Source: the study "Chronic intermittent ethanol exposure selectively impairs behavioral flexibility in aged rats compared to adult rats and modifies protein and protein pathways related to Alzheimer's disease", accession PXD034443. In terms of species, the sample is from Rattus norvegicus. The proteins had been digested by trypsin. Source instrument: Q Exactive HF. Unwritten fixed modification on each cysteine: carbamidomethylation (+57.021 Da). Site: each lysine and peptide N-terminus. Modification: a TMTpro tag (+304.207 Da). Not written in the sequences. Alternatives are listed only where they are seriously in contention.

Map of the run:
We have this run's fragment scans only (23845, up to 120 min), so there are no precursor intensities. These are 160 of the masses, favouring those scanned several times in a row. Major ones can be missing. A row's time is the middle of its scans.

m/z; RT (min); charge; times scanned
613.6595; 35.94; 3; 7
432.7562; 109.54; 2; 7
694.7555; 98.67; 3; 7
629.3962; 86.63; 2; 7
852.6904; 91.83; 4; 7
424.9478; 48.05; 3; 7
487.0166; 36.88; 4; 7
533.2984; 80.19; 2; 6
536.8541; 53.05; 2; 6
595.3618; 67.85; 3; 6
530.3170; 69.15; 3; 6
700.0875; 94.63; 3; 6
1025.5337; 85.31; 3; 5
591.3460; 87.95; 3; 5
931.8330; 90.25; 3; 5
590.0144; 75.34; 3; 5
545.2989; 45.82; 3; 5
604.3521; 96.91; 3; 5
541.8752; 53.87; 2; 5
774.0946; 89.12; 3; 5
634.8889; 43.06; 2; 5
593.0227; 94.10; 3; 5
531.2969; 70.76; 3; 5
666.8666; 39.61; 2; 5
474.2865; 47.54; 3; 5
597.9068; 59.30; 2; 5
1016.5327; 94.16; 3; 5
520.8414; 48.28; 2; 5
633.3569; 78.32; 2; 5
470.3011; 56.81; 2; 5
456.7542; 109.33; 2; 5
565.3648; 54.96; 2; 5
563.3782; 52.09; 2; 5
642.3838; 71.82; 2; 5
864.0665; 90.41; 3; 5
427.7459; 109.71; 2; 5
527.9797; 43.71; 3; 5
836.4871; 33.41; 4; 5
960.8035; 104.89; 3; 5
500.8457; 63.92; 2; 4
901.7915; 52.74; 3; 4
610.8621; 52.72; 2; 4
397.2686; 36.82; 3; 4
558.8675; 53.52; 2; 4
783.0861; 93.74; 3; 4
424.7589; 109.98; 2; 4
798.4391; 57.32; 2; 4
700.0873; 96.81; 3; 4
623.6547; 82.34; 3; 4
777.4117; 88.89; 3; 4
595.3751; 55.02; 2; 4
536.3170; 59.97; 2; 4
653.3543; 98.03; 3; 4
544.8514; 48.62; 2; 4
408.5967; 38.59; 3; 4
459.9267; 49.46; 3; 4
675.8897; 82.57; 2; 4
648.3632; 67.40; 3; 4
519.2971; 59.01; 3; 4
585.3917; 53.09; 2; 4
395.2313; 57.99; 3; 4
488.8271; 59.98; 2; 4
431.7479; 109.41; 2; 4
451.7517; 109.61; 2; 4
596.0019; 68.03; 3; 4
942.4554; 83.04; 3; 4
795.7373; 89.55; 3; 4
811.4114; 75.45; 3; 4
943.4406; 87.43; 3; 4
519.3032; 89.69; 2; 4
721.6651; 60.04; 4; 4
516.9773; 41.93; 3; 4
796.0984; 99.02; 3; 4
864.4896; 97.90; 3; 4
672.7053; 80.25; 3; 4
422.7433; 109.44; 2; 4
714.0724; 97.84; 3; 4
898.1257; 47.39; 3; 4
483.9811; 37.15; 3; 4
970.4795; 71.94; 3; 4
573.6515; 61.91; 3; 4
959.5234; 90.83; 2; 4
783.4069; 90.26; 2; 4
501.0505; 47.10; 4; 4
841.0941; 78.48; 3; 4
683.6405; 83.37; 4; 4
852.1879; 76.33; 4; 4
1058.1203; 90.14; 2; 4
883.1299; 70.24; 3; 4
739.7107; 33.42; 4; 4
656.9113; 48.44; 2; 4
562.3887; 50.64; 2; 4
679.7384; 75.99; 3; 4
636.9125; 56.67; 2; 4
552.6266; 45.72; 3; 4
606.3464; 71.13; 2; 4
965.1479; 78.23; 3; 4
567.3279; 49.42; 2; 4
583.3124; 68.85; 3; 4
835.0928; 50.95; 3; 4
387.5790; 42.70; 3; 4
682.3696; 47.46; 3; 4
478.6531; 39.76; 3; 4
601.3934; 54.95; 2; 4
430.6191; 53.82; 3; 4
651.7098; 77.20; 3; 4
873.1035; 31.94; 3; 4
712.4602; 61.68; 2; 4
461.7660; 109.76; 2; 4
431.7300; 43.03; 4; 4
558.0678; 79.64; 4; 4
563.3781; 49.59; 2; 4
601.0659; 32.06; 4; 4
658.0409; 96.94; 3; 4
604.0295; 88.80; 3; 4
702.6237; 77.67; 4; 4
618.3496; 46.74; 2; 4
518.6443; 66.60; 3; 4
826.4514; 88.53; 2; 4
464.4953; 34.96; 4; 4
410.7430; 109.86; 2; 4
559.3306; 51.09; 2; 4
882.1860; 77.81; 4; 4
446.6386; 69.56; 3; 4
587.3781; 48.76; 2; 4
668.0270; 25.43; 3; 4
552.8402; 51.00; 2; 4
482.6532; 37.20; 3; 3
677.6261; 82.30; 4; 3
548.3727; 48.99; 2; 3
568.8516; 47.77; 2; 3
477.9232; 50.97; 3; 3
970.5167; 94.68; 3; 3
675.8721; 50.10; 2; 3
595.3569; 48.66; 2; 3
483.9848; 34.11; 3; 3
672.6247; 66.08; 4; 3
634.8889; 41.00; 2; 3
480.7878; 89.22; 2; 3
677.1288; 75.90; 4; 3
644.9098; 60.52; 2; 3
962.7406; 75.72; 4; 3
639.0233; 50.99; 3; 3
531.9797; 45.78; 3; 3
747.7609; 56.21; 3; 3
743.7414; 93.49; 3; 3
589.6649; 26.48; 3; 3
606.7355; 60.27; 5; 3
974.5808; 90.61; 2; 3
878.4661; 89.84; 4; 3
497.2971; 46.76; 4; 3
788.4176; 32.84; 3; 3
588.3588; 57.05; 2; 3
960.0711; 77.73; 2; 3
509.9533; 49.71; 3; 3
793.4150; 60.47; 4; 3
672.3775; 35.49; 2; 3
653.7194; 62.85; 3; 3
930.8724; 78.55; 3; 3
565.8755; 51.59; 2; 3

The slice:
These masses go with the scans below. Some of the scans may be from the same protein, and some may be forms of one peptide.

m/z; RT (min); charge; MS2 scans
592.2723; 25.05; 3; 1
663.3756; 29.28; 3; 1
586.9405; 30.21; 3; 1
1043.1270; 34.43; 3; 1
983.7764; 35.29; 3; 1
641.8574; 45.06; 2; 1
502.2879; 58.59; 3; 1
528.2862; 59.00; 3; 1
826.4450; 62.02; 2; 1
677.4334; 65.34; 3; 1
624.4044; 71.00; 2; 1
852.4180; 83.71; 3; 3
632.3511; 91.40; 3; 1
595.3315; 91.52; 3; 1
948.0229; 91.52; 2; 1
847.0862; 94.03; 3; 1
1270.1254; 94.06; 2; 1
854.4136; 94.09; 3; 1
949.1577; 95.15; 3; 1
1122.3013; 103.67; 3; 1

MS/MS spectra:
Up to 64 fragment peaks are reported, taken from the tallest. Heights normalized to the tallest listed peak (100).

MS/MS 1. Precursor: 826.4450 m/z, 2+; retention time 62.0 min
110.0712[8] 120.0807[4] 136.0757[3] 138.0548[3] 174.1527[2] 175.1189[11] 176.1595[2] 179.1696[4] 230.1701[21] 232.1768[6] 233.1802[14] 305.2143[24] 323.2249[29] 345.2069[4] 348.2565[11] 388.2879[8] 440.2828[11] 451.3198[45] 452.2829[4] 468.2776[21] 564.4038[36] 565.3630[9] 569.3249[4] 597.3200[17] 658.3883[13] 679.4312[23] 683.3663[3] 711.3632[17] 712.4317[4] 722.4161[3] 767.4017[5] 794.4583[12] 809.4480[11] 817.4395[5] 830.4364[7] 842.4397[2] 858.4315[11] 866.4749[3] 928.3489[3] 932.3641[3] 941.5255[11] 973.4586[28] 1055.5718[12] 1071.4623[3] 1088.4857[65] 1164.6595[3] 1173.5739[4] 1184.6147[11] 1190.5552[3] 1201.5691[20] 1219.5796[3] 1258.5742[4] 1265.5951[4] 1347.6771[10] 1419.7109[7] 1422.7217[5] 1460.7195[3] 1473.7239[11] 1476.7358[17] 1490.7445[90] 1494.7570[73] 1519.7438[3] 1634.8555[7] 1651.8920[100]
Best candidate: YENFDDIK - probable, 95%; alternatively YENFDDLK - unlikely, 5%
The sequence fits with Ile and with Leu.
From: Phosphatidylinositol 3-kinase catalytic subunit type 3 (Pik3c3, O88763)
Peak labels (top candidate):
110.0712[8](?) 120.0807[4](imm. F) 136.0757[3](imm. Y) 138.0548[3](?) 174.1527[2](?) 175.1189[11](?) 176.1595[2](?) 179.1696[4](?) 230.1701[21](?) 232.1768[6](?) 233.1802[14](?) 305.2143[24](whole tag) 323.2249[29](?) 345.2069[4](?) 348.2565[11](?) 388.2879[8](?) 440.2828[11](a1) 451.3198[45](y1) 452.2829[4](?) 468.2776[21](b1) 564.4038[36](y2) 565.3630[9](?) 569.3249[4](a2) 597.3200[17](b2) 658.3883[13](?) 679.4312[23](y3) 683.3663[3](a3) 711.3632[17](b3) 712.4317[4](?) 722.4161[3](?) 767.4017[5](?) 794.4583[12](y4) 809.4480[11](?) 817.4395[5](p-H2O^2+) 830.4364[7](a4) 842.4397[2](?) 858.4315[11](b4) 866.4749[3](?) 928.3489[3](?) 932.3641[3](?) 941.5255[11](y5) 973.4586[28](b5) 1055.5718[12](y6) 1071.4623[3](b6-NH3) 1088.4857[65](b6) 1164.6595[3](?) 1173.5739[4](a7) 1184.6147[11](y7) 1190.5552[3](?) 1201.5691[20](b7) 1219.5796[3](?) 1258.5742[4](?) 1265.5951[4](?) 1347.6771[10](?) 1419.7109[7](?) 1422.7217[5](?) 1460.7195[3](?) 1473.7239[11](?) 1476.7358[17](?) 1490.7445[90](?) 1494.7570[73](?) 1519.7438[3](?) 1634.8555[7](?) 1651.8920[100](p)

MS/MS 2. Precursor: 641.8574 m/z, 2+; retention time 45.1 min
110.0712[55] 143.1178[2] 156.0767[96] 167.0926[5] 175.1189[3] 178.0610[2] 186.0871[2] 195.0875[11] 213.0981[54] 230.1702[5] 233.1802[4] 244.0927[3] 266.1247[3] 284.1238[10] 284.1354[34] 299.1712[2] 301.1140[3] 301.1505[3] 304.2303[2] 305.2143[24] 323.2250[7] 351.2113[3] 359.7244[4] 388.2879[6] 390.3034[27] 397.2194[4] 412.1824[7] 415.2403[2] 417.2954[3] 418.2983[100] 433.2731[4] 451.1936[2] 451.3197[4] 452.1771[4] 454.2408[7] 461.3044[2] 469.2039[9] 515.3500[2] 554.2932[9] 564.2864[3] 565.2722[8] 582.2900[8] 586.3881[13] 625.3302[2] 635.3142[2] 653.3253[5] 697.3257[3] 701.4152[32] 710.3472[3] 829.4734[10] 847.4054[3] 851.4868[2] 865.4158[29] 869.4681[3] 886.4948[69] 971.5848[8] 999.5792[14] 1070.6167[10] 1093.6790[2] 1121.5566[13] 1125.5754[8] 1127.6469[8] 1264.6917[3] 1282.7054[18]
Best candidate: IPADQGIAGH - confident, 99%
From: cGMP-dependent 3',5'-cyclic phosphodiesterase (Pde2a, Q01062)
Peak labels:
110.0712[55](imm. H) 143.1178[2](?) 156.0767[96](y1) 167.0926[5](?) 175.1189[3](?) 178.0610[2](?) 186.0871[2](QG internal) 195.0875[11](y2-H2O) 213.0981[54](y2) 230.1702[5](?) 233.1802[4](?) 244.0927[3](DQ internal) 266.1247[3](y3-H2O) 284.1238[10](PAD internal) 284.1354[34](y3) 299.1712[2](QGI internal) 301.1140[3](DQG internal) 301.1505[3](?) 304.2303[2](?) 305.2143[24](whole tag) 323.2250[7](?) 351.2113[3](?) 359.7244[4](?) 388.2879[6](?) 390.3034[27](a1) 397.2194[4](y4) 412.1824[7](PADQ internal) 415.2403[2](?) 417.2954[3](?) 418.2983[100](b1) 433.2731[4](?) 451.1936[2](?) 451.3197[4](?) 452.1771[4](?) 454.2408[7](y5) 461.3044[2](?) 469.2039[9](PADQG internal) 515.3500[2](b2) 554.2932[9](?) 564.2864[3](?) 565.2722[8](y6-NH3) 582.2900[8](PADQGI internal) 586.3881[13](b3) 625.3302[2](?) 635.3142[2](?) 653.3253[5](?) 697.3257[3](y7) 701.4152[32](b4) 710.3472[3](?) 829.4734[10](b5) 847.4054[3](y9-H2O) 851.4868[2](?) 865.4158[29](y9) 869.4681[3](b6-NH3) 886.4948[69](b6) 971.5848[8](a7) 999.5792[14](b7) 1070.6167[10](b8) 1093.6790[2](?) 1121.5566[13](?) 1125.5754[8](?) 1127.6469[8](b9) 1264.6917[3](?) 1282.7054[18](p)

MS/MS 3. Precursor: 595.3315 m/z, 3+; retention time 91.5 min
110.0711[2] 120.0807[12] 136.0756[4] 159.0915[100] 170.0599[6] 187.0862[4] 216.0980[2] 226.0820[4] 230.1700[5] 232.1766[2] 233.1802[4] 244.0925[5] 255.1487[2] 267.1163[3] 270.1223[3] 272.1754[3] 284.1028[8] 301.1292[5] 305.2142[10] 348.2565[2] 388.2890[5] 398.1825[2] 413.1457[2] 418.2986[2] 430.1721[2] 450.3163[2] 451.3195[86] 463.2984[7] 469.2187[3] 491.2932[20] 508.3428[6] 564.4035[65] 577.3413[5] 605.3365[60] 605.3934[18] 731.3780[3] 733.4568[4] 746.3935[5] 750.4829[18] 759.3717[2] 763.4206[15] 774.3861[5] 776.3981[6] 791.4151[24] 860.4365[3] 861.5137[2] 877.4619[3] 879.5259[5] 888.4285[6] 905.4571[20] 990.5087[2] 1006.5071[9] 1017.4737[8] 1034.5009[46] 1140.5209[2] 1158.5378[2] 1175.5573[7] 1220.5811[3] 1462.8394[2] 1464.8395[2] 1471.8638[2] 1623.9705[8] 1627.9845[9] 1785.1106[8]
Best candidate: WNWNEWLK - confident, 99%
From: Phosphatidylinositol 3-kinase catalytic subunit type 3 (Pik3c3, O88763)
Peak labels:
110.0711[2](?) 120.0807[12](?) 136.0756[4](?) 159.0915[100](imm. W) 170.0599[6](?) 187.0862[4](?) 216.0980[2](NE-CO internal) 226.0820[4](NE-H2O internal) 230.1700[5](?) 232.1766[2](?) 233.1802[4](?) 244.0925[5](NE internal) 255.1487[2](?) 267.1163[3](?) 270.1223[3](?) 272.1754[3](?) 284.1028[8](?) 301.1292[5](NW internal) 305.2142[10](whole tag) 348.2565[2](?) 388.2890[5](?) 398.1825[2](?) 413.1457[2](?) 418.2986[2](?) 430.1721[2](WNE internal) 450.3163[2](?) 451.3195[86](y1) 463.2984[7](a1) 469.2187[3](?) 491.2932[20](b1) 508.3428[6](?) 564.4035[65](y2) 577.3413[5](a2) 605.3365[60](b2) 605.3934[18](?) 731.3780[3](?) 733.4568[4](y3-NH3) 746.3935[5](?) 750.4829[18](y3) 759.3717[2](?) 763.4206[15](a3) 774.3861[5](b3-NH3) 776.3981[6](?) 791.4151[24](b3) 860.4365[3](?) 861.5137[2](y4-H2O) 877.4619[3](a4) 879.5259[5](y4) 888.4285[6](b4-NH3) 905.4571[20](b4) 990.5087[2](?) 1006.5071[9](a5) 1017.4737[8](b5-NH3) 1034.5009[46](b5) 1140.5209[2](?) 1158.5378[2](?) 1175.5573[7](?) 1220.5811[3](b6) 1462.8394[2](?) 1464.8395[2](?) 1471.8638[2](?) 1623.9705[8](?) 1627.9845[9](?) 1785.1106[8](?)

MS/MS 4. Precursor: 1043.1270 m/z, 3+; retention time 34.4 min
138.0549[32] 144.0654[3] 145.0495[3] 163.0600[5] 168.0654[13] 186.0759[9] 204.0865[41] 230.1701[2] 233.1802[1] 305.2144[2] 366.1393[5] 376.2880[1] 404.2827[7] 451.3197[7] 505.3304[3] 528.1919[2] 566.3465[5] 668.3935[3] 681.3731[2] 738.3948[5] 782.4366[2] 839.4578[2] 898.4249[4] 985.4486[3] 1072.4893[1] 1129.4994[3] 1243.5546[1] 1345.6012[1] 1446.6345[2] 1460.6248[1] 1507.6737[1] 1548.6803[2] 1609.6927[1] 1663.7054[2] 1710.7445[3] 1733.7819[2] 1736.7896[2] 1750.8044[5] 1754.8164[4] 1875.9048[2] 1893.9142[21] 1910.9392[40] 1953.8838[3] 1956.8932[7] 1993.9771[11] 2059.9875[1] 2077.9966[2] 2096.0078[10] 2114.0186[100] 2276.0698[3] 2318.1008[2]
Best candidate: VTYN[Glycan:HexNAc2Hex5]GSSCGDDK - probable, 90%
From: Lysosome-associated membrane glycoprotein 2 (Lamp2, P17046)
Peak labels:
138.0549[32](HexNAc fragment oxonium) 144.0654[3](HexNAc fragment oxonium) 145.0495[3](?) 163.0600[5](?) 168.0654[13](HexNAc-2H2O oxonium) 186.0759[9](HexNAc-H2O oxonium) 204.0865[41](HexNAc oxonium) 230.1701[2](?) 233.1802[1](?) 305.2144[2](whole tag) 366.1393[5](HexHexNAc oxonium) 376.2880[1](a1) 404.2827[7](b1) 451.3197[7](y1) 505.3304[3](b2) 528.1919[2](Hex2HexNAc oxonium) 566.3465[5](y2) 668.3935[3](b3) 681.3731[2](y3) 738.3948[5](y4) 782.4366[2](b4) 839.4578[2](b5) 898.4249[4](y5) 985.4486[3](y6) 1072.4893[1](y7) 1129.4994[3](?) 1243.5546[1](y9) 1345.6012[1](b10) 1446.6345[2](?) 1460.6248[1](b11) 1507.6737[1](y11) 1548.6803[2](?) 1609.6927[1](?) 1663.7054[2](?) 1710.7445[3](?) 1733.7819[2](?) 1736.7896[2](?) 1750.8044[5](?) 1754.8164[4](?) 1875.9048[2](?) 1893.9142[21](?) 1910.9392[40](Y0) 1953.8838[3](?) 1956.8932[7](?) 1993.9771[11](?) 2059.9875[1](?) 2077.9966[2](?) 2096.0078[10](?) 2114.0186[100](Y1) 2276.0698[3](?) 2318.1008[2](?)

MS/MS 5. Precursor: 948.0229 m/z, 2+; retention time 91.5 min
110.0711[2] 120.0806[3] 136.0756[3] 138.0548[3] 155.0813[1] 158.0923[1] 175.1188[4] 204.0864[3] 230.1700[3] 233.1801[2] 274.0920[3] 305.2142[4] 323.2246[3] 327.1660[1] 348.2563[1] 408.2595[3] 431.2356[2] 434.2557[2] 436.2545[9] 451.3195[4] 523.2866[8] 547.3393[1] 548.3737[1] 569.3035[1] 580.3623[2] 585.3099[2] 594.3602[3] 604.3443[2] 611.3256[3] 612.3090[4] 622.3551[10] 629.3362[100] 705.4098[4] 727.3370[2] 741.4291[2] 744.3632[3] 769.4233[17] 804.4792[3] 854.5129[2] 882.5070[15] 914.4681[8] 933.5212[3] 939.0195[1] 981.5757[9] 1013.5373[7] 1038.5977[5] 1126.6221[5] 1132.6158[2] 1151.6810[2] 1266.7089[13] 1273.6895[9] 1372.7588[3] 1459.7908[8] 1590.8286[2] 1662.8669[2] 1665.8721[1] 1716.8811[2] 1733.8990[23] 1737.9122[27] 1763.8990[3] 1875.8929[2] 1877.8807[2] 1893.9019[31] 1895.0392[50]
Best candidate: MSVFIVGIDPTGAAGR - confident, 99%
From: Multiple PDZ domain protein (Mpdz, O55164)
Peak labels:
110.0711[2](?) 120.0806[3](imm. F) 136.0756[3](?) 138.0548[3](?) 155.0813[1](?) 158.0923[1](y1-NH3) 175.1188[4](y1) 204.0864[3](?) 230.1700[3](?) 233.1801[2](?) 274.0920[3](?) 305.2142[4](whole tag) 323.2246[3](?) 327.1660[1](PTGA internal) 348.2563[1](?) 408.2595[3](a1) 431.2356[2](y5) 434.2557[2](?) 436.2545[9](b1) 451.3195[4](?) 523.2866[8](b2) 547.3393[1](?) 548.3737[1](?) 569.3035[1](?) 580.3623[2](?) 585.3099[2](?) 594.3602[3](a3) 604.3443[2](b3-H2O) 611.3256[3](y7-H2O) 612.3090[4](y7-NH3) 622.3551[10](b3) 629.3362[100](y7) 705.4098[4](?) 727.3370[2](y8-NH3) 741.4291[2](a4) 744.3632[3](y8) 769.4233[17](b4) 804.4792[3](?) 854.5129[2](a5) 882.5070[15](b5) 914.4681[8](y10) 933.5212[3](?) 939.0195[1](p-H2O^2+) 981.5757[9](b6) 1013.5373[7](y11) 1038.5977[5](b7) 1126.6221[5](y12) 1132.6158[2](?) 1151.6810[2](b8) 1266.7089[13](b9) 1273.6895[9](y13) 1372.7588[3](y14) 1459.7908[8](y15) 1590.8286[2](?) 1662.8669[2](?) 1665.8721[1](?) 1716.8811[2](?) 1733.8990[23](?) 1737.9122[27](?) 1763.8990[3](?) 1875.8929[2](?) 1877.8807[2](?) 1893.9019[31](?) 1895.0392[50](p)

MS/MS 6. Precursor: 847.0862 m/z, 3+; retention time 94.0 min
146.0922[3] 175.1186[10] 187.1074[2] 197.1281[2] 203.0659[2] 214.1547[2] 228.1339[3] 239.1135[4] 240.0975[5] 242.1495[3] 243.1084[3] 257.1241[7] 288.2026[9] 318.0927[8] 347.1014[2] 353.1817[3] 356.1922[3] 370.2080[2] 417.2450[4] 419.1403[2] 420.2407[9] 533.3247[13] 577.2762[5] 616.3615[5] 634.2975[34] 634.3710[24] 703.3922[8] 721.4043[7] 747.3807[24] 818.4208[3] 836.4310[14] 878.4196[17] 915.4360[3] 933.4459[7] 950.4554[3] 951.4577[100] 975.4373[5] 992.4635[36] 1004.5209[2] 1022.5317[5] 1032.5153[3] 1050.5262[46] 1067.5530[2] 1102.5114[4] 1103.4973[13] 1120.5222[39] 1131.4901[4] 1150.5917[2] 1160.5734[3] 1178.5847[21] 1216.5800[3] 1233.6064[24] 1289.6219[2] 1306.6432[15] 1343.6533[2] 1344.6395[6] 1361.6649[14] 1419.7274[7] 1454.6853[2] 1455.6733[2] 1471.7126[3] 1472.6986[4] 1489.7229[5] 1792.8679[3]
Best candidate: DLTSDDVQQLQNMLGCELR - confident, 99%
From: cGMP-dependent 3',5'-cyclic phosphodiesterase (Pde2a, Q01062)
Peak labels:
146.0922[3](?) 175.1186[10](y1) 187.1074[2](?) 197.1281[2](?) 203.0659[2](SD internal) 214.1547[2](QL-CO internal) 228.1339[3](VQ internal) 239.1135[4](?) 240.0975[5](?) 242.1495[3](QL internal) 243.1084[3](QN internal) 257.1241[7](QQ internal) 288.2026[9](y2) 318.0927[8](SDD internal) 347.1014[2](GCE internal) 353.1817[3](?) 356.1922[3](VQQ internal) 370.2080[2](QQL internal) 417.2450[4](y3) 419.1403[2](TSDD internal) 420.2407[9](b1) 533.3247[13](b2) 577.2762[5](y4) 616.3615[5](b3-H2O) 634.2975[34](y5) 634.3710[24](b3) 703.3922[8](b4-H2O) 721.4043[7](b4) 747.3807[24](y6) 818.4208[3](b5-H2O) 836.4310[14](b5) 878.4196[17](y7) 915.4360[3](?) 933.4459[7](b6-H2O) 950.4554[3](?) 951.4577[100](b6) 975.4373[5](y8-NH3) 992.4635[36](y8) 1004.5209[2](?) 1022.5317[5](a7) 1032.5153[3](b7-H2O) 1050.5262[46](b7) 1067.5530[2](?) 1102.5114[4](y9-H2O) 1103.4973[13](y9-NH3) 1120.5222[39](y9) 1131.4901[4](?) 1150.5917[2](a8) 1160.5734[3](b8-H2O) 1178.5847[21](b8) 1216.5800[3](y10-NH3) 1233.6064[24](y10) 1289.6219[2](b9-NH3) 1306.6432[15](b9) 1343.6533[2](y11-H2O) 1344.6395[6](y11-NH3) 1361.6649[14](y11) 1419.7274[7](b10) 1454.6853[2](?) 1455.6733[2](?) 1471.7126[3](y12-H2O) 1472.6986[4](y12-NH3) 1489.7229[5](y12) 1792.8679[3](b13)

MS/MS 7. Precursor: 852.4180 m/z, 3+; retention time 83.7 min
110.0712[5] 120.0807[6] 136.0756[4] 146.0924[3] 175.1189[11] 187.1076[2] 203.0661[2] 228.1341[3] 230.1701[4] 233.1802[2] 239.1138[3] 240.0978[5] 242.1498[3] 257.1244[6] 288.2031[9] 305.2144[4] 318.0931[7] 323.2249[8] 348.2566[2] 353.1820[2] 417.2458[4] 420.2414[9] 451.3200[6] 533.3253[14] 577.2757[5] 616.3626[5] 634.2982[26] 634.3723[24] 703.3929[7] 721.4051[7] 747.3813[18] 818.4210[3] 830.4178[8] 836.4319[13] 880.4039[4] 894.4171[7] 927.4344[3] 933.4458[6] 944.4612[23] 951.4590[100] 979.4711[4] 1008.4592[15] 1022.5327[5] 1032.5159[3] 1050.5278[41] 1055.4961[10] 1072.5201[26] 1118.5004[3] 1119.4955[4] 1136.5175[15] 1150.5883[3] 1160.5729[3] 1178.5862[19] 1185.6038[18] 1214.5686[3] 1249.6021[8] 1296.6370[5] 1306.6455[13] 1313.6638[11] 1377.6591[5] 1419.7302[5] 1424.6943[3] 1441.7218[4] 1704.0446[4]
Relative to scan 6, the neutral mass is about 16.00 Da heavier. Recurring here: scan 6's b9, b10, y1, y2, y3, y4, y5 and y6. Moved by the same mass: that scan's y7 to 894.4171, y8 to 1008.4592, y9 to 1136.5175, y10 to 1249.6021, y11 to 1377.6591.
Best candidate: DLTSDDVQQLQNM[Oxidation]LGCELR - confident, 99%
From: cGMP-dependent 3',5'-cyclic phosphodiesterase (Pde2a, Q01062)
Peak labels:
110.0712[5](?) 120.0807[6](?) 136.0756[4](?) 146.0924[3](?) 175.1189[11](y1) 187.1076[2](?) 203.0661[2](SD internal) 228.1341[3](VQ internal) 230.1701[4](?) 233.1802[2](?) 239.1138[3](?) 240.0978[5](?) 242.1498[3](QL internal) 257.1244[6](QQ internal) 288.2031[9](y2) 305.2144[4](whole tag) 318.0931[7](SDD internal) 323.2249[8](?) 348.2566[2](?) 353.1820[2](?) 417.2458[4](y3) 420.2414[9](b1) 451.3200[6](?) 533.3253[14](b2) 577.2757[5](y4) 616.3626[5](b3-H2O) 634.2982[26](y5) 634.3723[24](b3) 703.3929[7](b4-H2O) 721.4051[7](b4) 747.3813[18](y6) 818.4210[3](b5-H2O) 830.4178[8](y7-CH4SO) 836.4319[13](b5) 880.4039[4](?) 894.4171[7](y7) 927.4344[3](?) 933.4458[6](b6-H2O) 944.4612[23](y8-CH4SO) 951.4590[100](b6) 979.4711[4](?) 1008.4592[15](y8) 1022.5327[5](a7) 1032.5159[3](b7-H2O) 1050.5278[41](b7) 1055.4961[10](?) 1072.5201[26](y9-CH4SO) 1118.5004[3](y9-H2O) 1119.4955[4](y9-NH3) 1136.5175[15](y9) 1150.5883[3](a8) 1160.5729[3](b8-H2O) 1178.5862[19](b8) 1185.6038[18](y10-CH4SO) 1214.5686[3](?) 1249.6021[8](y10) 1296.6370[5](?) 1306.6455[13](b9) 1313.6638[11](y11-CH4SO) 1377.6591[5](y11) 1419.7302[5](b10) 1424.6943[3](?) 1441.7218[4](y12-CH4SO) 1704.0446[4](?)

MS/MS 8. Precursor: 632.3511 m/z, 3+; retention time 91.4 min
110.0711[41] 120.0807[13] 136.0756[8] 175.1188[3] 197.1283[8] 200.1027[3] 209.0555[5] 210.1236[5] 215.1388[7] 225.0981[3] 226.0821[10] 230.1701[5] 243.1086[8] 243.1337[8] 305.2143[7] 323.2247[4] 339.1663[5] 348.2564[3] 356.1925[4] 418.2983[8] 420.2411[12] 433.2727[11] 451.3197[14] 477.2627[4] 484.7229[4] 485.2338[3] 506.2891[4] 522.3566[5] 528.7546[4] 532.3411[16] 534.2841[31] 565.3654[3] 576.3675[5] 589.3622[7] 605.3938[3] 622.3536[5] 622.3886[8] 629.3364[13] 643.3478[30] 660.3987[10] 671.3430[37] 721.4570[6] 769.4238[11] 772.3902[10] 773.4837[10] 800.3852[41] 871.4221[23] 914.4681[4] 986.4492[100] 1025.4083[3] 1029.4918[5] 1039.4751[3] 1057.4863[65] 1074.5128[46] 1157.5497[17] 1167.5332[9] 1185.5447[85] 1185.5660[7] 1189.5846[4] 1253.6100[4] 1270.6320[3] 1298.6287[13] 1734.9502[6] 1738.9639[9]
Same neutral mass as scan 5, at another charge and at about the same time. The peaks in common include that scan's b3, b4, y1, y7 and y10.
Best candidate: MSVFIVGIDPTGAAGR - probable, 90%
From: Multiple PDZ domain protein (Mpdz, O55164)
Peak labels:
110.0711[41](?) 120.0807[13](imm. F) 136.0756[8](?) 175.1188[3](y1) 197.1283[8](?) 200.1027[3](?) 209.0555[5](?) 210.1236[5](?) 215.1388[7](?) 225.0981[3](?) 226.0821[10](?) 230.1701[5](?) 243.1086[8](?) 243.1337[8](?) 305.2143[7](whole tag) 323.2247[4](?) 339.1663[5](?) 348.2564[3](?) 356.1925[4](?) 418.2983[8](?) 420.2411[12](?) 433.2727[11](?) 451.3197[14](?) 477.2627[4](?) 484.7229[4](?) 485.2338[3](?) 506.2891[4](?) 522.3566[5](?) 528.7546[4](?) 532.3411[16](?) 534.2841[31](?) 565.3654[3](?) 576.3675[5](?) 589.3622[7](?) 605.3938[3](?) 622.3536[5](b3) 622.3886[8](?) 629.3364[13](y7) 643.3478[30](?) 660.3987[10](?) 671.3430[37](?) 721.4570[6](?) 769.4238[11](b4) 772.3902[10](?) 773.4837[10](?) 800.3852[41](?) 871.4221[23](?) 914.4681[4](y10) 986.4492[100](?) 1025.4083[3](?) 1029.4918[5](?) 1039.4751[3](?) 1057.4863[65](?) 1074.5128[46](?) 1157.5497[17](?) 1167.5332[9](?) 1185.5447[85](?) 1185.5660[7](?) 1189.5846[4](?) 1253.6100[4](?) 1270.6320[3](?) 1298.6287[13](?) 1734.9502[6](?) 1738.9639[9](?)

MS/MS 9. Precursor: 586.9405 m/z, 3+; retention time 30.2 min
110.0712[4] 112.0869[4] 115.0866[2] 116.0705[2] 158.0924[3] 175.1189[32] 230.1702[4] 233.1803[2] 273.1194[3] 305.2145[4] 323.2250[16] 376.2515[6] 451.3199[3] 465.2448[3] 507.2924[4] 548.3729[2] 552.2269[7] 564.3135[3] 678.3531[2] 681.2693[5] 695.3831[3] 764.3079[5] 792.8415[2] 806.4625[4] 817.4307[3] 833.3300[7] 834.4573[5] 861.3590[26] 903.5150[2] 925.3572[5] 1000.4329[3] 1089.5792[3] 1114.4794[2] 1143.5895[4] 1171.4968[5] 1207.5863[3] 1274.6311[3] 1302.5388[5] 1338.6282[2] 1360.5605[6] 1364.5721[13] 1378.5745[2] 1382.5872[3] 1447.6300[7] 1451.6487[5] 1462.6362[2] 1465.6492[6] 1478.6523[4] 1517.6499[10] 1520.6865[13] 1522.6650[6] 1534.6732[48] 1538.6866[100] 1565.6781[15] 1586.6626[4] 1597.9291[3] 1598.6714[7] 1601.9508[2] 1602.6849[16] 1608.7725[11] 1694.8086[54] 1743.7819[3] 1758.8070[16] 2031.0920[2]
Best candidate: AMGNRPM[Oxidation]EMMDR - confident, 99%
From: cGMP-dependent 3',5'-cyclic phosphodiesterase (Pde2a, Q01062)
Peak labels:
110.0712[4](?) 112.0869[4](imm. R-NH3) 115.0866[2](?) 116.0705[2](?) 158.0924[3](y1-NH3) 175.1189[32](y1) 230.1702[4](?) 233.1803[2](?) 273.1194[3](y2-NH3) 305.2145[4](whole tag) 323.2250[16](?) 376.2515[6](b1) 451.3199[3](?) 465.2448[3](?) 507.2924[4](b2) 548.3729[2](?) 552.2269[7](y4) 564.3135[3](b3) 678.3531[2](b4) 681.2693[5](y5) 695.3831[3](?) 764.3079[5](y6-CH4SO) 792.8415[2](?) 806.4625[4](a5) 817.4307[3](b5-NH3) 833.3300[7](?) 834.4573[5](b5) 861.3590[26](y7-CH4SO) 903.5150[2](?) 925.3572[5](y7) 1000.4329[3](?) 1089.5792[3](?) 1114.4794[2](?) 1143.5895[4](b8-CH4SO) 1171.4968[5](?) 1207.5863[3](b8) 1274.6311[3](b9-CH4SO) 1302.5388[5](?) 1338.6282[2](b9) 1360.5605[6](?) 1364.5721[13](?) 1378.5745[2](?) 1382.5872[3](?) 1447.6300[7](?) 1451.6487[5](b10-H2O) 1462.6362[2](?) 1465.6492[6](?) 1478.6523[4](?) 1517.6499[10](?) 1520.6865[13](?) 1522.6650[6](?) 1534.6732[48](?) 1538.6866[100](?) 1565.6781[15](?) 1586.6626[4](?) 1597.9291[3](?) 1598.6714[7](?) 1601.9508[2](?) 1602.6849[16](?) 1608.7725[11](?) 1694.8086[54](?) 1743.7819[3](?) 1758.8070[16](p) 2031.0920[2](?)

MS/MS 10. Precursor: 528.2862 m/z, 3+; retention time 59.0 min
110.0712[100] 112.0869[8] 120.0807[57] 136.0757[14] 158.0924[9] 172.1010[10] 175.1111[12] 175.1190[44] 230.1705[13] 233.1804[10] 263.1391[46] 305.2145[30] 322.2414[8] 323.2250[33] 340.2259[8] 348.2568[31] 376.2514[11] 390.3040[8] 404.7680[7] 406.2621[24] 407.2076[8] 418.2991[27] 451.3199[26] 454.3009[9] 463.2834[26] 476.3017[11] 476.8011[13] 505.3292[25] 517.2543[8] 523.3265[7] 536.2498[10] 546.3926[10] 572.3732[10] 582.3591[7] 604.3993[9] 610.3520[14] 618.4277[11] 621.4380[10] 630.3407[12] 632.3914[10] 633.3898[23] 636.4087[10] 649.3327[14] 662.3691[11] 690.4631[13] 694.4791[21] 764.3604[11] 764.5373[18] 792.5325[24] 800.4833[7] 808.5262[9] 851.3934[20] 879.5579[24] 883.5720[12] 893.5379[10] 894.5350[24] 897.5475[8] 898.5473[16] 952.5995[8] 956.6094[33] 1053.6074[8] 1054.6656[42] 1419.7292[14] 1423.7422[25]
Best candidate: TVQVSDLETMR - confident, 99%
From: Protein arginine methyltransferase 2 (Prmt2, Q6AYB9)
Peak labels:
110.0712[100](?) 112.0869[8](imm. R-NH3) 120.0807[57](?) 136.0757[14](?) 158.0924[9](y1-NH3) 172.1010[10](?) 175.1111[12](?) 175.1190[44](y1) 230.1705[13](?) 233.1804[10](?) 263.1391[46](?) 305.2145[30](whole tag) 322.2414[8](?) 323.2250[33](?) 340.2259[8](?) 348.2568[31](?) 376.2514[11](?) 390.3040[8](?) 404.7680[7](?) 406.2621[24](b1) 407.2076[8](y3) 418.2991[27](?) 451.3199[26](?) 454.3009[9](?) 463.2834[26](?) 476.3017[11](?) 476.8011[13](?) 505.3292[25](b2) 517.2543[8](?) 523.3265[7](?) 536.2498[10](y4) 546.3926[10](?) 572.3732[10](?) 582.3591[7](?) 604.3993[9](?) 610.3520[14](?) 618.4277[11](?) 621.4380[10](?) 630.3407[12](?) 632.3914[10](?) 633.3898[23](b3) 636.4087[10](?) 649.3327[14](y5) 662.3691[11](?) 690.4631[13](?) 694.4791[21](?) 764.3604[11](y6) 764.5373[18](?) 792.5325[24](?) 800.4833[7](?) 808.5262[9](?) 851.3934[20](y7) 879.5579[24](?) 883.5720[12](?) 893.5379[10](?) 894.5350[24](?) 897.5475[8](?) 898.5473[16](?) 952.5995[8](?) 956.6094[33](?) 1053.6074[8](?) 1054.6656[42](?) 1419.7292[14](?) 1423.7422[25](?)

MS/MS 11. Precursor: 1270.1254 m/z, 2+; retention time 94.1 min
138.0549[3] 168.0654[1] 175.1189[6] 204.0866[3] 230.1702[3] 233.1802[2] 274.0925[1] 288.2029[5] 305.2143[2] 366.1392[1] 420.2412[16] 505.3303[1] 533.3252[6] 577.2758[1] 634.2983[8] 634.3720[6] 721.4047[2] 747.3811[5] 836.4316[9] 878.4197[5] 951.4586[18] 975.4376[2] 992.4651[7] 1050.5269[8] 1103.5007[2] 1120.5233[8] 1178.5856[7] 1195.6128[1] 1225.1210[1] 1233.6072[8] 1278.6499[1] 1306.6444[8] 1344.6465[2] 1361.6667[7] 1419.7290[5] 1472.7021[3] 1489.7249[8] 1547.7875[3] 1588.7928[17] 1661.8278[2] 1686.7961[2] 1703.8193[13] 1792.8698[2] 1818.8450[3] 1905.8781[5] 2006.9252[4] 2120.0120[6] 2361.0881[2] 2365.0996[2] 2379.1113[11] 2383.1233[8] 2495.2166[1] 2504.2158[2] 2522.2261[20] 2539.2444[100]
Same neutral mass as scan 6, in a different charge state and at about the same time. Shared peaks include scan 6's y5, y6, y7, y8, y9, y10, y11 and y12.
Best candidate: DLTSDDVQQLQNMLGCELR - confident, 99%
From: cGMP-dependent 3',5'-cyclic phosphodiesterase (Pde2a, Q01062)
Peak labels:
138.0549[3](?) 168.0654[1](?) 175.1189[6](y1) 204.0866[3](?) 230.1702[3](?) 233.1802[2](?) 274.0925[1](?) 288.2029[5](y2) 305.2143[2](whole tag) 366.1392[1](?) 420.2412[16](b1) 505.3303[1](a2) 533.3252[6](b2) 577.2758[1](y4) 634.2983[8](y5) 634.3720[6](b3) 721.4047[2](b4) 747.3811[5](y6) 836.4316[9](b5) 878.4197[5](y7) 951.4586[18](b6) 975.4376[2](y8-NH3) 992.4651[7](y8) 1050.5269[8](b7) 1103.5007[2](y9-NH3) 1120.5233[8](y9) 1178.5856[7](b8) 1195.6128[1](?) 1225.1210[1](?) 1233.6072[8](y10) 1278.6499[1](a9) 1306.6444[8](b9) 1344.6465[2](y11-NH3) 1361.6667[7](y11) 1419.7290[5](b10) 1472.7021[3](y12-NH3) 1489.7249[8](y12) 1547.7875[3](b11) 1588.7928[17](y13) 1661.8278[2](b12) 1686.7961[2](y14-NH3) 1703.8193[13](y14) 1792.8698[2](b13) 1818.8450[3](y15) 1905.8781[5](y16) 2006.9252[4](y17) 2120.0120[6](y18) 2361.0881[2](?) 2365.0996[2](?) 2379.1113[11](?) 2383.1233[8](?) 2495.2166[1](?) 2504.2158[2](?) 2522.2261[20](?) 2539.2444[100](p)

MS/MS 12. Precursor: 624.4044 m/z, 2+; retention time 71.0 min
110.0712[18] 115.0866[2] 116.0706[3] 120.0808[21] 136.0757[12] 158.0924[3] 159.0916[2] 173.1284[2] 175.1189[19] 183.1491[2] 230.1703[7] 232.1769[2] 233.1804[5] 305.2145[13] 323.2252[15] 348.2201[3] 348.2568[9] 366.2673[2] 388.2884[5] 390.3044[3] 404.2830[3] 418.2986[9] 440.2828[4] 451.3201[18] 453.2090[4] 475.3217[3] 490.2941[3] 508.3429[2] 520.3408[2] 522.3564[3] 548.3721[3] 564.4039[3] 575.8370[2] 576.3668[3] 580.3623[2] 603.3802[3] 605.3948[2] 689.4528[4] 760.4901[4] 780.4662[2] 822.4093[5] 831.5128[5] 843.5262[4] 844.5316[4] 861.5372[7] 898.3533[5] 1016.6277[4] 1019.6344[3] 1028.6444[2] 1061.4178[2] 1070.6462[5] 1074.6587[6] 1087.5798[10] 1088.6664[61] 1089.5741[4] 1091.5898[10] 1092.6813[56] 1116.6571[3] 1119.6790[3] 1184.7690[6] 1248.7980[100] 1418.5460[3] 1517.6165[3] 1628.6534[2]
Best candidate: LGLTATLVR - probable, 85%
From: General transcription and DNA repair factor IIH helicase/translocase subunit XPB (Ercc3, Q4G005)
Peak labels:
110.0712[18](?) 115.0866[2](?) 116.0706[3](?) 120.0808[21](?) 136.0757[12](?) 158.0924[3](y1-NH3) 159.0916[2](?) 173.1284[2](?) 175.1189[19](y1) 183.1491[2](?) 230.1703[7](?) 232.1769[2](?) 233.1804[5](?) 305.2145[13](whole tag) 323.2252[15](?) 348.2201[3](?) 348.2568[9](?) 366.2673[2](?) 388.2884[5](?) 390.3044[3](a1) 404.2830[3](?) 418.2986[9](b1) 440.2828[4](?) 451.3201[18](?) 453.2090[4](?) 475.3217[3](b2) 490.2941[3](?) 508.3429[2](?) 520.3408[2](?) 522.3564[3](?) 548.3721[3](?) 564.4039[3](?) 575.8370[2](?) 576.3668[3](?) 580.3623[2](?) 603.3802[3](?) 605.3948[2](?) 689.4528[4](b4) 760.4901[4](b5) 780.4662[2](?) 822.4093[5](?) 831.5128[5](?) 843.5262[4](b6-H2O) 844.5316[4](b6-H2O 13C) 861.5372[7](b6) 898.3533[5](?) 1016.6277[4](?) 1019.6344[3](?) 1028.6444[2](?) 1061.4178[2](?) 1070.6462[5](?) 1074.6587[6](?) 1087.5798[10](?) 1088.6664[61](?) 1089.5741[4](?) 1091.5898[10](?) 1092.6813[56](?) 1116.6571[3](?) 1119.6790[3](?) 1184.7690[6](?) 1248.7980[100](?) 1418.5460[3](?) 1517.6165[3](?) 1628.6534[2](?)

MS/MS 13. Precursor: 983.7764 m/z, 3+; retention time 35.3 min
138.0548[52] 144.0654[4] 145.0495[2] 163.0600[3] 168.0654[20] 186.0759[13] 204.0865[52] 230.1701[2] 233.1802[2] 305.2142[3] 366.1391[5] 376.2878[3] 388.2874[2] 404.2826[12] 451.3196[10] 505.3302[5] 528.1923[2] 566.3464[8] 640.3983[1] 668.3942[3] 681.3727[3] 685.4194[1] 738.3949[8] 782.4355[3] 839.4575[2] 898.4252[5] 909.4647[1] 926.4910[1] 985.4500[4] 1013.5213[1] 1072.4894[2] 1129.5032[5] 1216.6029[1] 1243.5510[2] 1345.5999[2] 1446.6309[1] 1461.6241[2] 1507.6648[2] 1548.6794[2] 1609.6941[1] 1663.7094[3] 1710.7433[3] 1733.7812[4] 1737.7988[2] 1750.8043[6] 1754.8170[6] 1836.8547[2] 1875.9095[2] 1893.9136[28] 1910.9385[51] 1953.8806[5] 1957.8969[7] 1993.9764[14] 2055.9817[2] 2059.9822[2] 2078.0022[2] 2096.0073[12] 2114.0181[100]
Best candidate: VTYNGSSCGDDK with an N-glycan of about 1038 Da, composition not settled - probable, 90%
From: Lysosome-associated membrane glycoprotein 2 (Lamp2, P17046)
Peak labels:
138.0548[52](HexNAc fragment oxonium) 144.0654[4](HexNAc fragment oxonium) 145.0495[2](?) 163.0600[3](?) 168.0654[20](HexNAc-2H2O oxonium) 186.0759[13](HexNAc-H2O oxonium) 204.0865[52](HexNAc oxonium) 230.1701[2](?) 233.1802[2](?) 305.2142[3](whole tag) 366.1391[5](HexHexNAc oxonium) 376.2878[3](a1) 388.2874[2](?) 404.2826[12](b1) 451.3196[10](y1) 505.3302[5](b2) 528.1923[2](Hex2HexNAc oxonium) 566.3464[8](y2) 640.3983[1](a3) 668.3942[3](b3) 681.3727[3](y3) 685.4194[1](?) 738.3949[8](y4) 782.4355[3](b4) 839.4575[2](b5) 898.4252[5](y5) 909.4647[1](b6-NH3) 926.4910[1](b6) 985.4500[4](y6) 1013.5213[1](b7) 1072.4894[2](y7) 1129.5032[5](y8) 1216.6029[1](?) 1243.5510[2](y9) 1345.5999[2](b10) 1446.6309[1](?) 1461.6241[2](?) 1507.6648[2](y11) 1548.6794[2](?) 1609.6941[1](?) 1663.7094[3](?) 1710.7433[3](?) 1733.7812[4](?) 1737.7988[2](?) 1750.8043[6](?) 1754.8170[6](?) 1836.8547[2](?) 1875.9095[2](?) 1893.9136[28](?) 1910.9385[51](Y0) 1953.8806[5](?) 1957.8969[7](?) 1993.9764[14](?) 2055.9817[2](?) 2059.9822[2](?) 2078.0022[2](?) 2096.0073[12](?) 2114.0181[100](Y1)

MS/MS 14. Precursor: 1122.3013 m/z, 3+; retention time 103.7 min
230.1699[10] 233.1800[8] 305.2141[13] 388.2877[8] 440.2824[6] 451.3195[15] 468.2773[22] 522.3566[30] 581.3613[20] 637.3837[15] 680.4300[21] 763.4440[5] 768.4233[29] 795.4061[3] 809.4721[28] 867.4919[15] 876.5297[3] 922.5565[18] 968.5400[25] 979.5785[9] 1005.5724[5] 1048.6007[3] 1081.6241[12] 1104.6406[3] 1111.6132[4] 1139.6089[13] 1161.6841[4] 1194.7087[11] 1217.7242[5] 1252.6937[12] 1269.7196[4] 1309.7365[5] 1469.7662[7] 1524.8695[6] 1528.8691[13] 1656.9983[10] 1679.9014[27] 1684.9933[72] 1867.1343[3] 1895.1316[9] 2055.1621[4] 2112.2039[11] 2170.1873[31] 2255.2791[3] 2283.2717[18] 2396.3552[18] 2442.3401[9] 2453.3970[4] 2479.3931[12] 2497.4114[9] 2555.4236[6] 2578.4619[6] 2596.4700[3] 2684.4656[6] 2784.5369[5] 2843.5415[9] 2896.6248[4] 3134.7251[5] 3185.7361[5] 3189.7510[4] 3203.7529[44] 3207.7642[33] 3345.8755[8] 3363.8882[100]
Best candidate: YLVELGCIKPLCDLLTVMDAK with an M+1 precursor - confident, 99%
From: Importin subunit alpha-5 (Kpna1, P83953)
Peak labels:
230.1699[10](?) 233.1800[8](?) 305.2141[13](whole tag) 388.2877[8](?) 440.2824[6](a1) 451.3195[15](y1) 468.2773[22](b1) 522.3566[30](y2) 581.3613[20](b2) 637.3837[15](y3) 680.4300[21](b3) 763.4440[5](GCIK internal) 768.4233[29](y4) 795.4061[3](?) 809.4721[28](b4) 867.4919[15](y5) 876.5297[3](?) 922.5565[18](b5) 968.5400[25](y6) 979.5785[9](b6) 1005.5724[5](?) 1048.6007[3](?) 1081.6241[12](y7) 1104.6406[3](y14-NH3^2+) 1111.6132[4](a7) 1139.6089[13](b7) 1161.6841[4](?) 1194.7087[11](y8) 1217.7242[5](?) 1252.6937[12](b8) 1269.7196[4](?) 1309.7365[5](y9) 1469.7662[7](y10) 1524.8695[6](?) 1528.8691[13](?) 1656.9983[10](a9) 1679.9014[27](y12) 1684.9933[72](b9) 1867.1343[3](a11) 1895.1316[9](b11) 2055.1621[4](b12) 2112.2039[11](y13) 2170.1873[31](b13) 2255.2791[3](a14) 2283.2717[18](b14) 2396.3552[18](b15) 2442.3401[9](y16) 2453.3970[4](?) 2479.3931[12](b16-H2O) 2497.4114[9](b16) 2555.4236[6](y17) 2578.4619[6](b17-H2O) 2596.4700[3](b17) 2684.4656[6](y18) 2784.5369[5](?) 2843.5415[9](?) 2896.6248[4](y20) 3134.7251[5](?) 3185.7361[5](?) 3189.7510[4](?) 3203.7529[44](?) 3207.7642[33](?) 3345.8755[8](?) 3363.8882[100](p)

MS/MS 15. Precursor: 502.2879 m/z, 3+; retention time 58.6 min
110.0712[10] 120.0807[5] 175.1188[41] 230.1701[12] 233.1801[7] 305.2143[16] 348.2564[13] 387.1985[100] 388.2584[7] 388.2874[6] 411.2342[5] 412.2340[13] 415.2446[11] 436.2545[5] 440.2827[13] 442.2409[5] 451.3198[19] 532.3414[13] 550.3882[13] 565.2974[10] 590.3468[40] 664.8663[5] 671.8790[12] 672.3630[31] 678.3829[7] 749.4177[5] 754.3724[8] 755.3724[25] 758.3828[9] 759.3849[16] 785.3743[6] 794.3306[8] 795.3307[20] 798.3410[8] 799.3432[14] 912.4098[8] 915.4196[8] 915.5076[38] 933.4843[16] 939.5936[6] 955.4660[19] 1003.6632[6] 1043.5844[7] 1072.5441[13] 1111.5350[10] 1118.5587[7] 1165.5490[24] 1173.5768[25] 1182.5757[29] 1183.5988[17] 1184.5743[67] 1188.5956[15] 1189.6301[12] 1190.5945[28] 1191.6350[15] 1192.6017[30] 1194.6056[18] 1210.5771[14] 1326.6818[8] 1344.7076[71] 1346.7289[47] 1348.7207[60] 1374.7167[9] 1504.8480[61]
Best candidate: unidentified

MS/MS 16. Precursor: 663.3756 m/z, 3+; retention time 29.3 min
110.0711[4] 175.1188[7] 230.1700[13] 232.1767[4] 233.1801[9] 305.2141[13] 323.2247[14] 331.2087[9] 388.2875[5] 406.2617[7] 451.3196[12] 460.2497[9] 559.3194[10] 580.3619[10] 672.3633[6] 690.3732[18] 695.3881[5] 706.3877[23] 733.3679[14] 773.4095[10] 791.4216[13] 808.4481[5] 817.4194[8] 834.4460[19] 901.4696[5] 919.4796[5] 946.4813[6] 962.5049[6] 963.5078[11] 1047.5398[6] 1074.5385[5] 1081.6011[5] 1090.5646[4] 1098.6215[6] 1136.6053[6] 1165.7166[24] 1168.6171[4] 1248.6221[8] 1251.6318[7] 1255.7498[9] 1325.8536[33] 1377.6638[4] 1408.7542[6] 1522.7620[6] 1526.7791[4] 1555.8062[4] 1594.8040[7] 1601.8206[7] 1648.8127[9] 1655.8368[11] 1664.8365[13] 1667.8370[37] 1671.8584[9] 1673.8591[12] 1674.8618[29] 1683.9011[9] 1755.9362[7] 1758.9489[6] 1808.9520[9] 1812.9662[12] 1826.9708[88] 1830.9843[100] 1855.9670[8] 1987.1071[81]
Best candidate: PSEDQKDEK - likely, 70%
From: cGMP-dependent 3',5'-cyclic phosphodiesterase (Pde2a, Q01062), if the peptide is right
Peak labels:
110.0711[4](?) 175.1188[7](?) 230.1700[13](?) 232.1767[4](?) 233.1801[9](?) 305.2141[13](whole tag) 323.2247[14](?) 331.2087[9](?) 388.2875[5](?) 406.2617[7](?) 451.3196[12](y1) 460.2497[9](?) 559.3194[10](?) 580.3619[10](y2) 672.3633[6](?) 690.3732[18](?) 695.3881[5](y3) 706.3877[23](?) 733.3679[14](b4) 773.4095[10](?) 791.4216[13](?) 808.4481[5](?) 817.4194[8](?) 834.4460[19](?) 901.4696[5](?) 919.4796[5](?) 946.4813[6](?) 962.5049[6](?) 963.5078[11](?) 1047.5398[6](?) 1074.5385[5](?) 1081.6011[5](?) 1090.5646[4](?) 1098.6215[6](?) 1136.6053[6](?) 1165.7166[24](?) 1168.6171[4](?) 1248.6221[8](?) 1251.6318[7](?) 1255.7498[9](y5) 1325.8536[33](?) 1377.6638[4](?) 1408.7542[6](b7) 1522.7620[6](?) 1526.7791[4](?) 1555.8062[4](?) 1594.8040[7](?) 1601.8206[7](?) 1648.8127[9](?) 1655.8368[11](?) 1664.8365[13](?) 1667.8370[37](?) 1671.8584[9](?) 1673.8591[12](?) 1674.8618[29](?) 1683.9011[9](?) 1755.9362[7](?) 1758.9489[6](?) 1808.9520[9](?) 1812.9662[12](?) 1826.9708[88](?) 1830.9843[100](?) 1855.9670[8](?) 1987.1071[81](?)

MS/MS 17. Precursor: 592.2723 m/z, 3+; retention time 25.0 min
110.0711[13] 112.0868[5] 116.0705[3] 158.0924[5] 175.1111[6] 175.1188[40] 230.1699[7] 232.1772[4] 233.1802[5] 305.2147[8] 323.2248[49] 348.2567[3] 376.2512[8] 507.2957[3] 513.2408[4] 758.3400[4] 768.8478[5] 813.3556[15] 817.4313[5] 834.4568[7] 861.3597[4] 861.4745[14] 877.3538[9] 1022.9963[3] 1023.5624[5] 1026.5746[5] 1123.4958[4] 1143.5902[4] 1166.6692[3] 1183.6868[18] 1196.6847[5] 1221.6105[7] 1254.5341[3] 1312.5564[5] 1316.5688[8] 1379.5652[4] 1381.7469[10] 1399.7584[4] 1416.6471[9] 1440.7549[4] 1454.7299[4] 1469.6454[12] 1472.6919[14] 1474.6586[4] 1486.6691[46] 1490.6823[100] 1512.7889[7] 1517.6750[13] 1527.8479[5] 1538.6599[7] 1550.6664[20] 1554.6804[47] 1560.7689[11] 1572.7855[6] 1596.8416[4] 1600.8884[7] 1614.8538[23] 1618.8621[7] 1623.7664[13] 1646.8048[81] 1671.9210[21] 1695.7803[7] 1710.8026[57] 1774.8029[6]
Best candidate: AMGNRPM[Oxidation]EM[Oxidation]MDR - possible, 45%; alternatively AMGNRPM[Oxidation]EMM[Oxidation]DR - unlikely, 25%; alternatively AMGNRPMEM[Oxidation]M[Oxidation]DR - unlikely, 20%
The peaks do not settle the modification site.
From: cGMP-dependent 3',5'-cyclic phosphodiesterase (Pde2a, Q01062)
Peak labels (top candidate):
110.0711[13](?) 112.0868[5](imm. R-NH3) 116.0705[3](?) 158.0924[5](y1-NH3) 175.1111[6](?) 175.1188[40](y1) 230.1699[7](?) 232.1772[4](?) 233.1802[5](?) 305.2147[8](whole tag) 323.2248[49](?) 348.2567[3](a1) 376.2512[8](b1) 507.2957[3](b2) 513.2408[4](?) 758.3400[4](?) 768.8478[5](?) 813.3556[15](?) 817.4313[5](b5-NH3) 834.4568[7](b5) 861.3597[4](?) 861.4745[14](?) 877.3538[9](y7-CH4SO) 1022.9963[3](?) 1023.5624[5](?) 1026.5746[5](?) 1123.4958[4](?) 1143.5902[4](b8-CH4SO) 1166.6692[3](?) 1183.6868[18](?) 1196.6847[5](?) 1221.6105[7](?) 1254.5341[3](?) 1312.5564[5](?) 1316.5688[8](?) 1379.5652[4](?) 1381.7469[10](?) 1399.7584[4](?) 1416.6471[9](?) 1440.7549[4](?) 1454.7299[4](?) 1469.6454[12](?) 1472.6919[14](?) 1474.6586[4](?) 1486.6691[46](?) 1490.6823[100](?) 1512.7889[7](?) 1517.6750[13](?) 1527.8479[5](?) 1538.6599[7](?) 1550.6664[20](?) 1554.6804[47](?) 1560.7689[11](?) 1572.7855[6](?) 1596.8416[4](?) 1600.8884[7](?) 1614.8538[23](?) 1618.8621[7](?) 1623.7664[13](?) 1646.8048[81](?) 1671.9210[21](?) 1695.7803[7](?) 1710.8026[57](?) 1774.8029[6](p)

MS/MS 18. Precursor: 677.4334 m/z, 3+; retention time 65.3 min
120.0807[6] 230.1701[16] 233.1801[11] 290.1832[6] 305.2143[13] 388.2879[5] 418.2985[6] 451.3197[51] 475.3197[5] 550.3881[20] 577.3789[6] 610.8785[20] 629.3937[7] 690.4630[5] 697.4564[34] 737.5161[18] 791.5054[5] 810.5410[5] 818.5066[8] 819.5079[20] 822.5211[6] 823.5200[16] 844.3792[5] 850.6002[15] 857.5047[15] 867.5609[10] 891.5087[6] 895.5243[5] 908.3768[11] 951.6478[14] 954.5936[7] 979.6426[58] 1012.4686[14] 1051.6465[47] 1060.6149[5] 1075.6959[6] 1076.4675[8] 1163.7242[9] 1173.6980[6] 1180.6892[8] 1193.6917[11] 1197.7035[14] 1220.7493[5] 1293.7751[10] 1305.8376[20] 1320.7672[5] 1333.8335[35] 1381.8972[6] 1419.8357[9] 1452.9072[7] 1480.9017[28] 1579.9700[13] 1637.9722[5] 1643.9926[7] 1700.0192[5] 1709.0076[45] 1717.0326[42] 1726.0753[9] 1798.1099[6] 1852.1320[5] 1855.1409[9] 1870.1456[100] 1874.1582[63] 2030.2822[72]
Best candidate: KLEPSGIFVK - confident, 99%
From: Multiple PDZ domain protein (Mpdz, O55164)
Peak labels:
120.0807[6](imm. F) 230.1701[16](?) 233.1801[11](?) 290.1832[6](?) 305.2143[13](whole tag) 388.2879[5](?) 418.2985[6](?) 451.3197[51](y1) 475.3197[5](?) 550.3881[20](y2) 577.3789[6](?) 610.8785[20](b6^2+) 629.3937[7](?) 690.4630[5](?) 697.4564[34](y3) 737.5161[18](b1) 791.5054[5](?) 810.5410[5](y4) 818.5066[8](?) 819.5079[20](?) 822.5211[6](?) 823.5200[16](?) 844.3792[5](?) 850.6002[15](b2) 857.5047[15](?) 867.5609[10](y5) 891.5087[6](?) 895.5243[5](?) 908.3768[11](?) 951.6478[14](a3) 954.5936[7](y6) 979.6426[58](b3) 1012.4686[14](?) 1051.6465[47](y7) 1060.6149[5](?) 1075.6959[6](?) 1076.4675[8](?) 1163.7242[9](b5) 1173.6980[6](?) 1180.6892[8](y8) 1193.6917[11](?) 1197.7035[14](?) 1220.7493[5](b6) 1293.7751[10](y9) 1305.8376[20](a7) 1320.7672[5](?) 1333.8335[35](b7) 1381.8972[6](?) 1419.8357[9](?) 1452.9072[7](a8) 1480.9017[28](b8) 1579.9700[13](b9) 1637.9722[5](?) 1643.9926[7](?) 1700.0192[5](?) 1709.0076[45](?) 1717.0326[42](?) 1726.0753[9](?) 1798.1099[6](?) 1852.1320[5](?) 1855.1409[9](?) 1870.1456[100](?) 1874.1582[63](?) 2030.2822[72](p)

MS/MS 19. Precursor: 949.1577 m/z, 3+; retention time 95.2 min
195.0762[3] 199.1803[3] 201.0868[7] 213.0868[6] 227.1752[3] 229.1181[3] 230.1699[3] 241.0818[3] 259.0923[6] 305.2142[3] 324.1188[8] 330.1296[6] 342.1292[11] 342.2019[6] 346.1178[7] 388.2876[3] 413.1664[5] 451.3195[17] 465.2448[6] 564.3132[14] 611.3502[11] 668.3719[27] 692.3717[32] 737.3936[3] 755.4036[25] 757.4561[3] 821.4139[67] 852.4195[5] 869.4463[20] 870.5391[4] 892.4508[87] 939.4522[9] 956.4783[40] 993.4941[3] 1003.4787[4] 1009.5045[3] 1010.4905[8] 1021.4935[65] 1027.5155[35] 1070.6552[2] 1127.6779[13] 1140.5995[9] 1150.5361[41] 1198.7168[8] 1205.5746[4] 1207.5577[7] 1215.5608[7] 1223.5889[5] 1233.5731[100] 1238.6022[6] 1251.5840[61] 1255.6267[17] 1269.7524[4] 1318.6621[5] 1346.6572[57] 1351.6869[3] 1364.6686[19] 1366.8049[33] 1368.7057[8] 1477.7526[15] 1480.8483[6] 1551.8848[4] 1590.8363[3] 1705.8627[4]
Best candidate: CVQEAEETLLIDIASNSGCK - confident, 99%
From: Inositol polyphosphate 5-phosphatase OCRL (Ocrl, D3ZGS3)
Peak labels:
195.0762[3](?) 199.1803[3](LL-CO internal) 201.0868[7](EA internal) 213.0868[6](?) 227.1752[3](LL internal) 229.1181[3](ID internal) 230.1699[3](?) 241.0818[3](EE-H2O internal) 259.0923[6](EE internal) 305.2142[3](whole tag) 324.1188[8](?) 330.1296[6](EAE internal) 342.1292[11](?) 342.2019[6](LID internal) 346.1178[7](?) 388.2876[3](?) 413.1664[5](?) 451.3195[17](y1) 465.2448[6](b1) 564.3132[14](b2) 611.3502[11](y2) 668.3719[27](y3) 692.3717[32](b3) 737.3936[3](y4-H2O) 755.4036[25](y4) 757.4561[3](?) 821.4139[67](b4) 852.4195[5](y5-NH3) 869.4463[20](y5) 870.5391[4](?) 892.4508[87](b5) 939.4522[9](y6-NH3) 956.4783[40](y6) 993.4941[3](a6) 1003.4787[4](b6-H2O) 1009.5045[3](y7-H2O) 1010.4905[8](y7-NH3) 1021.4935[65](b6) 1027.5155[35](y7) 1070.6552[2](?) 1127.6779[13](?) 1140.5995[9](y8) 1150.5361[41](b7) 1198.7168[8](?) 1205.5746[4](?) 1207.5577[7](?) 1215.5608[7](?) 1223.5889[5](a8) 1233.5731[100](b8-H2O) 1238.6022[6](y9-NH3) 1251.5840[61](b8) 1255.6267[17](y9) 1269.7524[4](?) 1318.6621[5](?) 1346.6572[57](b9-H2O) 1351.6869[3](y10-NH3) 1364.6686[19](b9) 1366.8049[33](?) 1368.7057[8](y10) 1477.7526[15](b10) 1480.8483[6](?) 1551.8848[4](?) 1590.8363[3](b11) 1705.8627[4](b12)

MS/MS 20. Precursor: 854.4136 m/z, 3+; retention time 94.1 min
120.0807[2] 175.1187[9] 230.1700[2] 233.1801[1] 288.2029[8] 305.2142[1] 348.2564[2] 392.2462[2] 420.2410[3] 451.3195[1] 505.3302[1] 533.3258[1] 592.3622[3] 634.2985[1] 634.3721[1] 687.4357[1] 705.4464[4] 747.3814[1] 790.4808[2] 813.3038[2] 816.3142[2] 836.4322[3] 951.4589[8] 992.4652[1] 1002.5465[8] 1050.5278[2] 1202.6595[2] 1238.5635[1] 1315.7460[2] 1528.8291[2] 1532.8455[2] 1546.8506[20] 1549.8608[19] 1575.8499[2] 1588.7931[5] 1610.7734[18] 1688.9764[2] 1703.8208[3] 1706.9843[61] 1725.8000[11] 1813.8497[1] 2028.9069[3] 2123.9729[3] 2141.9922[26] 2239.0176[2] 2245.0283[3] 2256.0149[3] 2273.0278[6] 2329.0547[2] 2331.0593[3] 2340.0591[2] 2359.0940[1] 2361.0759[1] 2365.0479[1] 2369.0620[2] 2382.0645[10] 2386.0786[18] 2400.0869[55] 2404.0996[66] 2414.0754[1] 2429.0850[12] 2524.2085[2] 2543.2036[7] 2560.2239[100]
Best candidate: unknown

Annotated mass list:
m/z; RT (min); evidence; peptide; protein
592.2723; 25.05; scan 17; AMGNRPM[Oxidation]EM[Oxidation]MDR (site uncertain); Pde2a
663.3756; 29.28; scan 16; PSEDQKDEK (uncertain); Pde2a, if the peptide is right
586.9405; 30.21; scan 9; AMGNRPM[Oxidation]EMMDR; Pde2a
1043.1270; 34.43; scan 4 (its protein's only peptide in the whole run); VTYN[Glycan:HexNAc2Hex5]GSSCGDDK; Lamp2 (rests on one peptide)
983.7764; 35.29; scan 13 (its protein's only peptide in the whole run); VTYNGSSCGDDK carrying about 1038 Da of N-glycan of unsettled composition; Lamp2 (rests on one peptide)
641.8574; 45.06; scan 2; IPADQGIAGH; Pde2a
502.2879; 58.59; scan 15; unlabelled; -
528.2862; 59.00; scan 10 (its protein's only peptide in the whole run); TVQVSDLETMR; Prmt2 (rests on one peptide)
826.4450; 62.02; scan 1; YENFDDIK; Pik3c3
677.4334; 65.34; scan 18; KLEPSGIFVK; Mpdz
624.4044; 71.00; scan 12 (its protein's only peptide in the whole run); LGLTATLVR; Ercc3 (rests on one peptide)
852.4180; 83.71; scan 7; DLTSDDVQQLQNM[Oxidation]LGCELR; Pde2a
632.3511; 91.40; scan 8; MSVFIVGIDPTGAAGR; Mpdz
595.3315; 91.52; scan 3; WNWNEWLK; Pik3c3
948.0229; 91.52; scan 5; MSVFIVGIDPTGAAGR; Mpdz
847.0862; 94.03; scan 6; DLTSDDVQQLQNMLGCELR; Pde2a
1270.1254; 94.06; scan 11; DLTSDDVQQLQNMLGCELR; Pde2a
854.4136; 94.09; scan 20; unlabelled; -
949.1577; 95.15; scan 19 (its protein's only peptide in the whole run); CVQEAEETLLIDIASNSGCK; Ocrl (rests on one peptide)
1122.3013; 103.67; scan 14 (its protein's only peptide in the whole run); YLVELGCIKPLCDLLTVMDAK with an M+1 precursor; Kpna1 (rests on one peptide)

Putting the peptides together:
- Scans 1 and 3: 2 peptides of Phosphatidylinositol 3-kinase catalytic subunit type 3 (Pik3c3, O88763). These scans cover residues 85-92 and 405-412 of its 887 residues.
- Scans 2, 6, 7, 9, 11 and 17: 3 peptides of cGMP-dependent 3',5'-cyclic phosphodiesterase (Pde2a, Q01062). These scans cover residues 298-316, 447-456 and 827-838 of its 928 residues. Scan 16 may belong here too.
- Scans 5, 8 and 18: 2 peptides of Multiple PDZ domain protein (Mpdz, O55164). These scans cover residues 399-408 and 1360-1375 of its 2054 residues.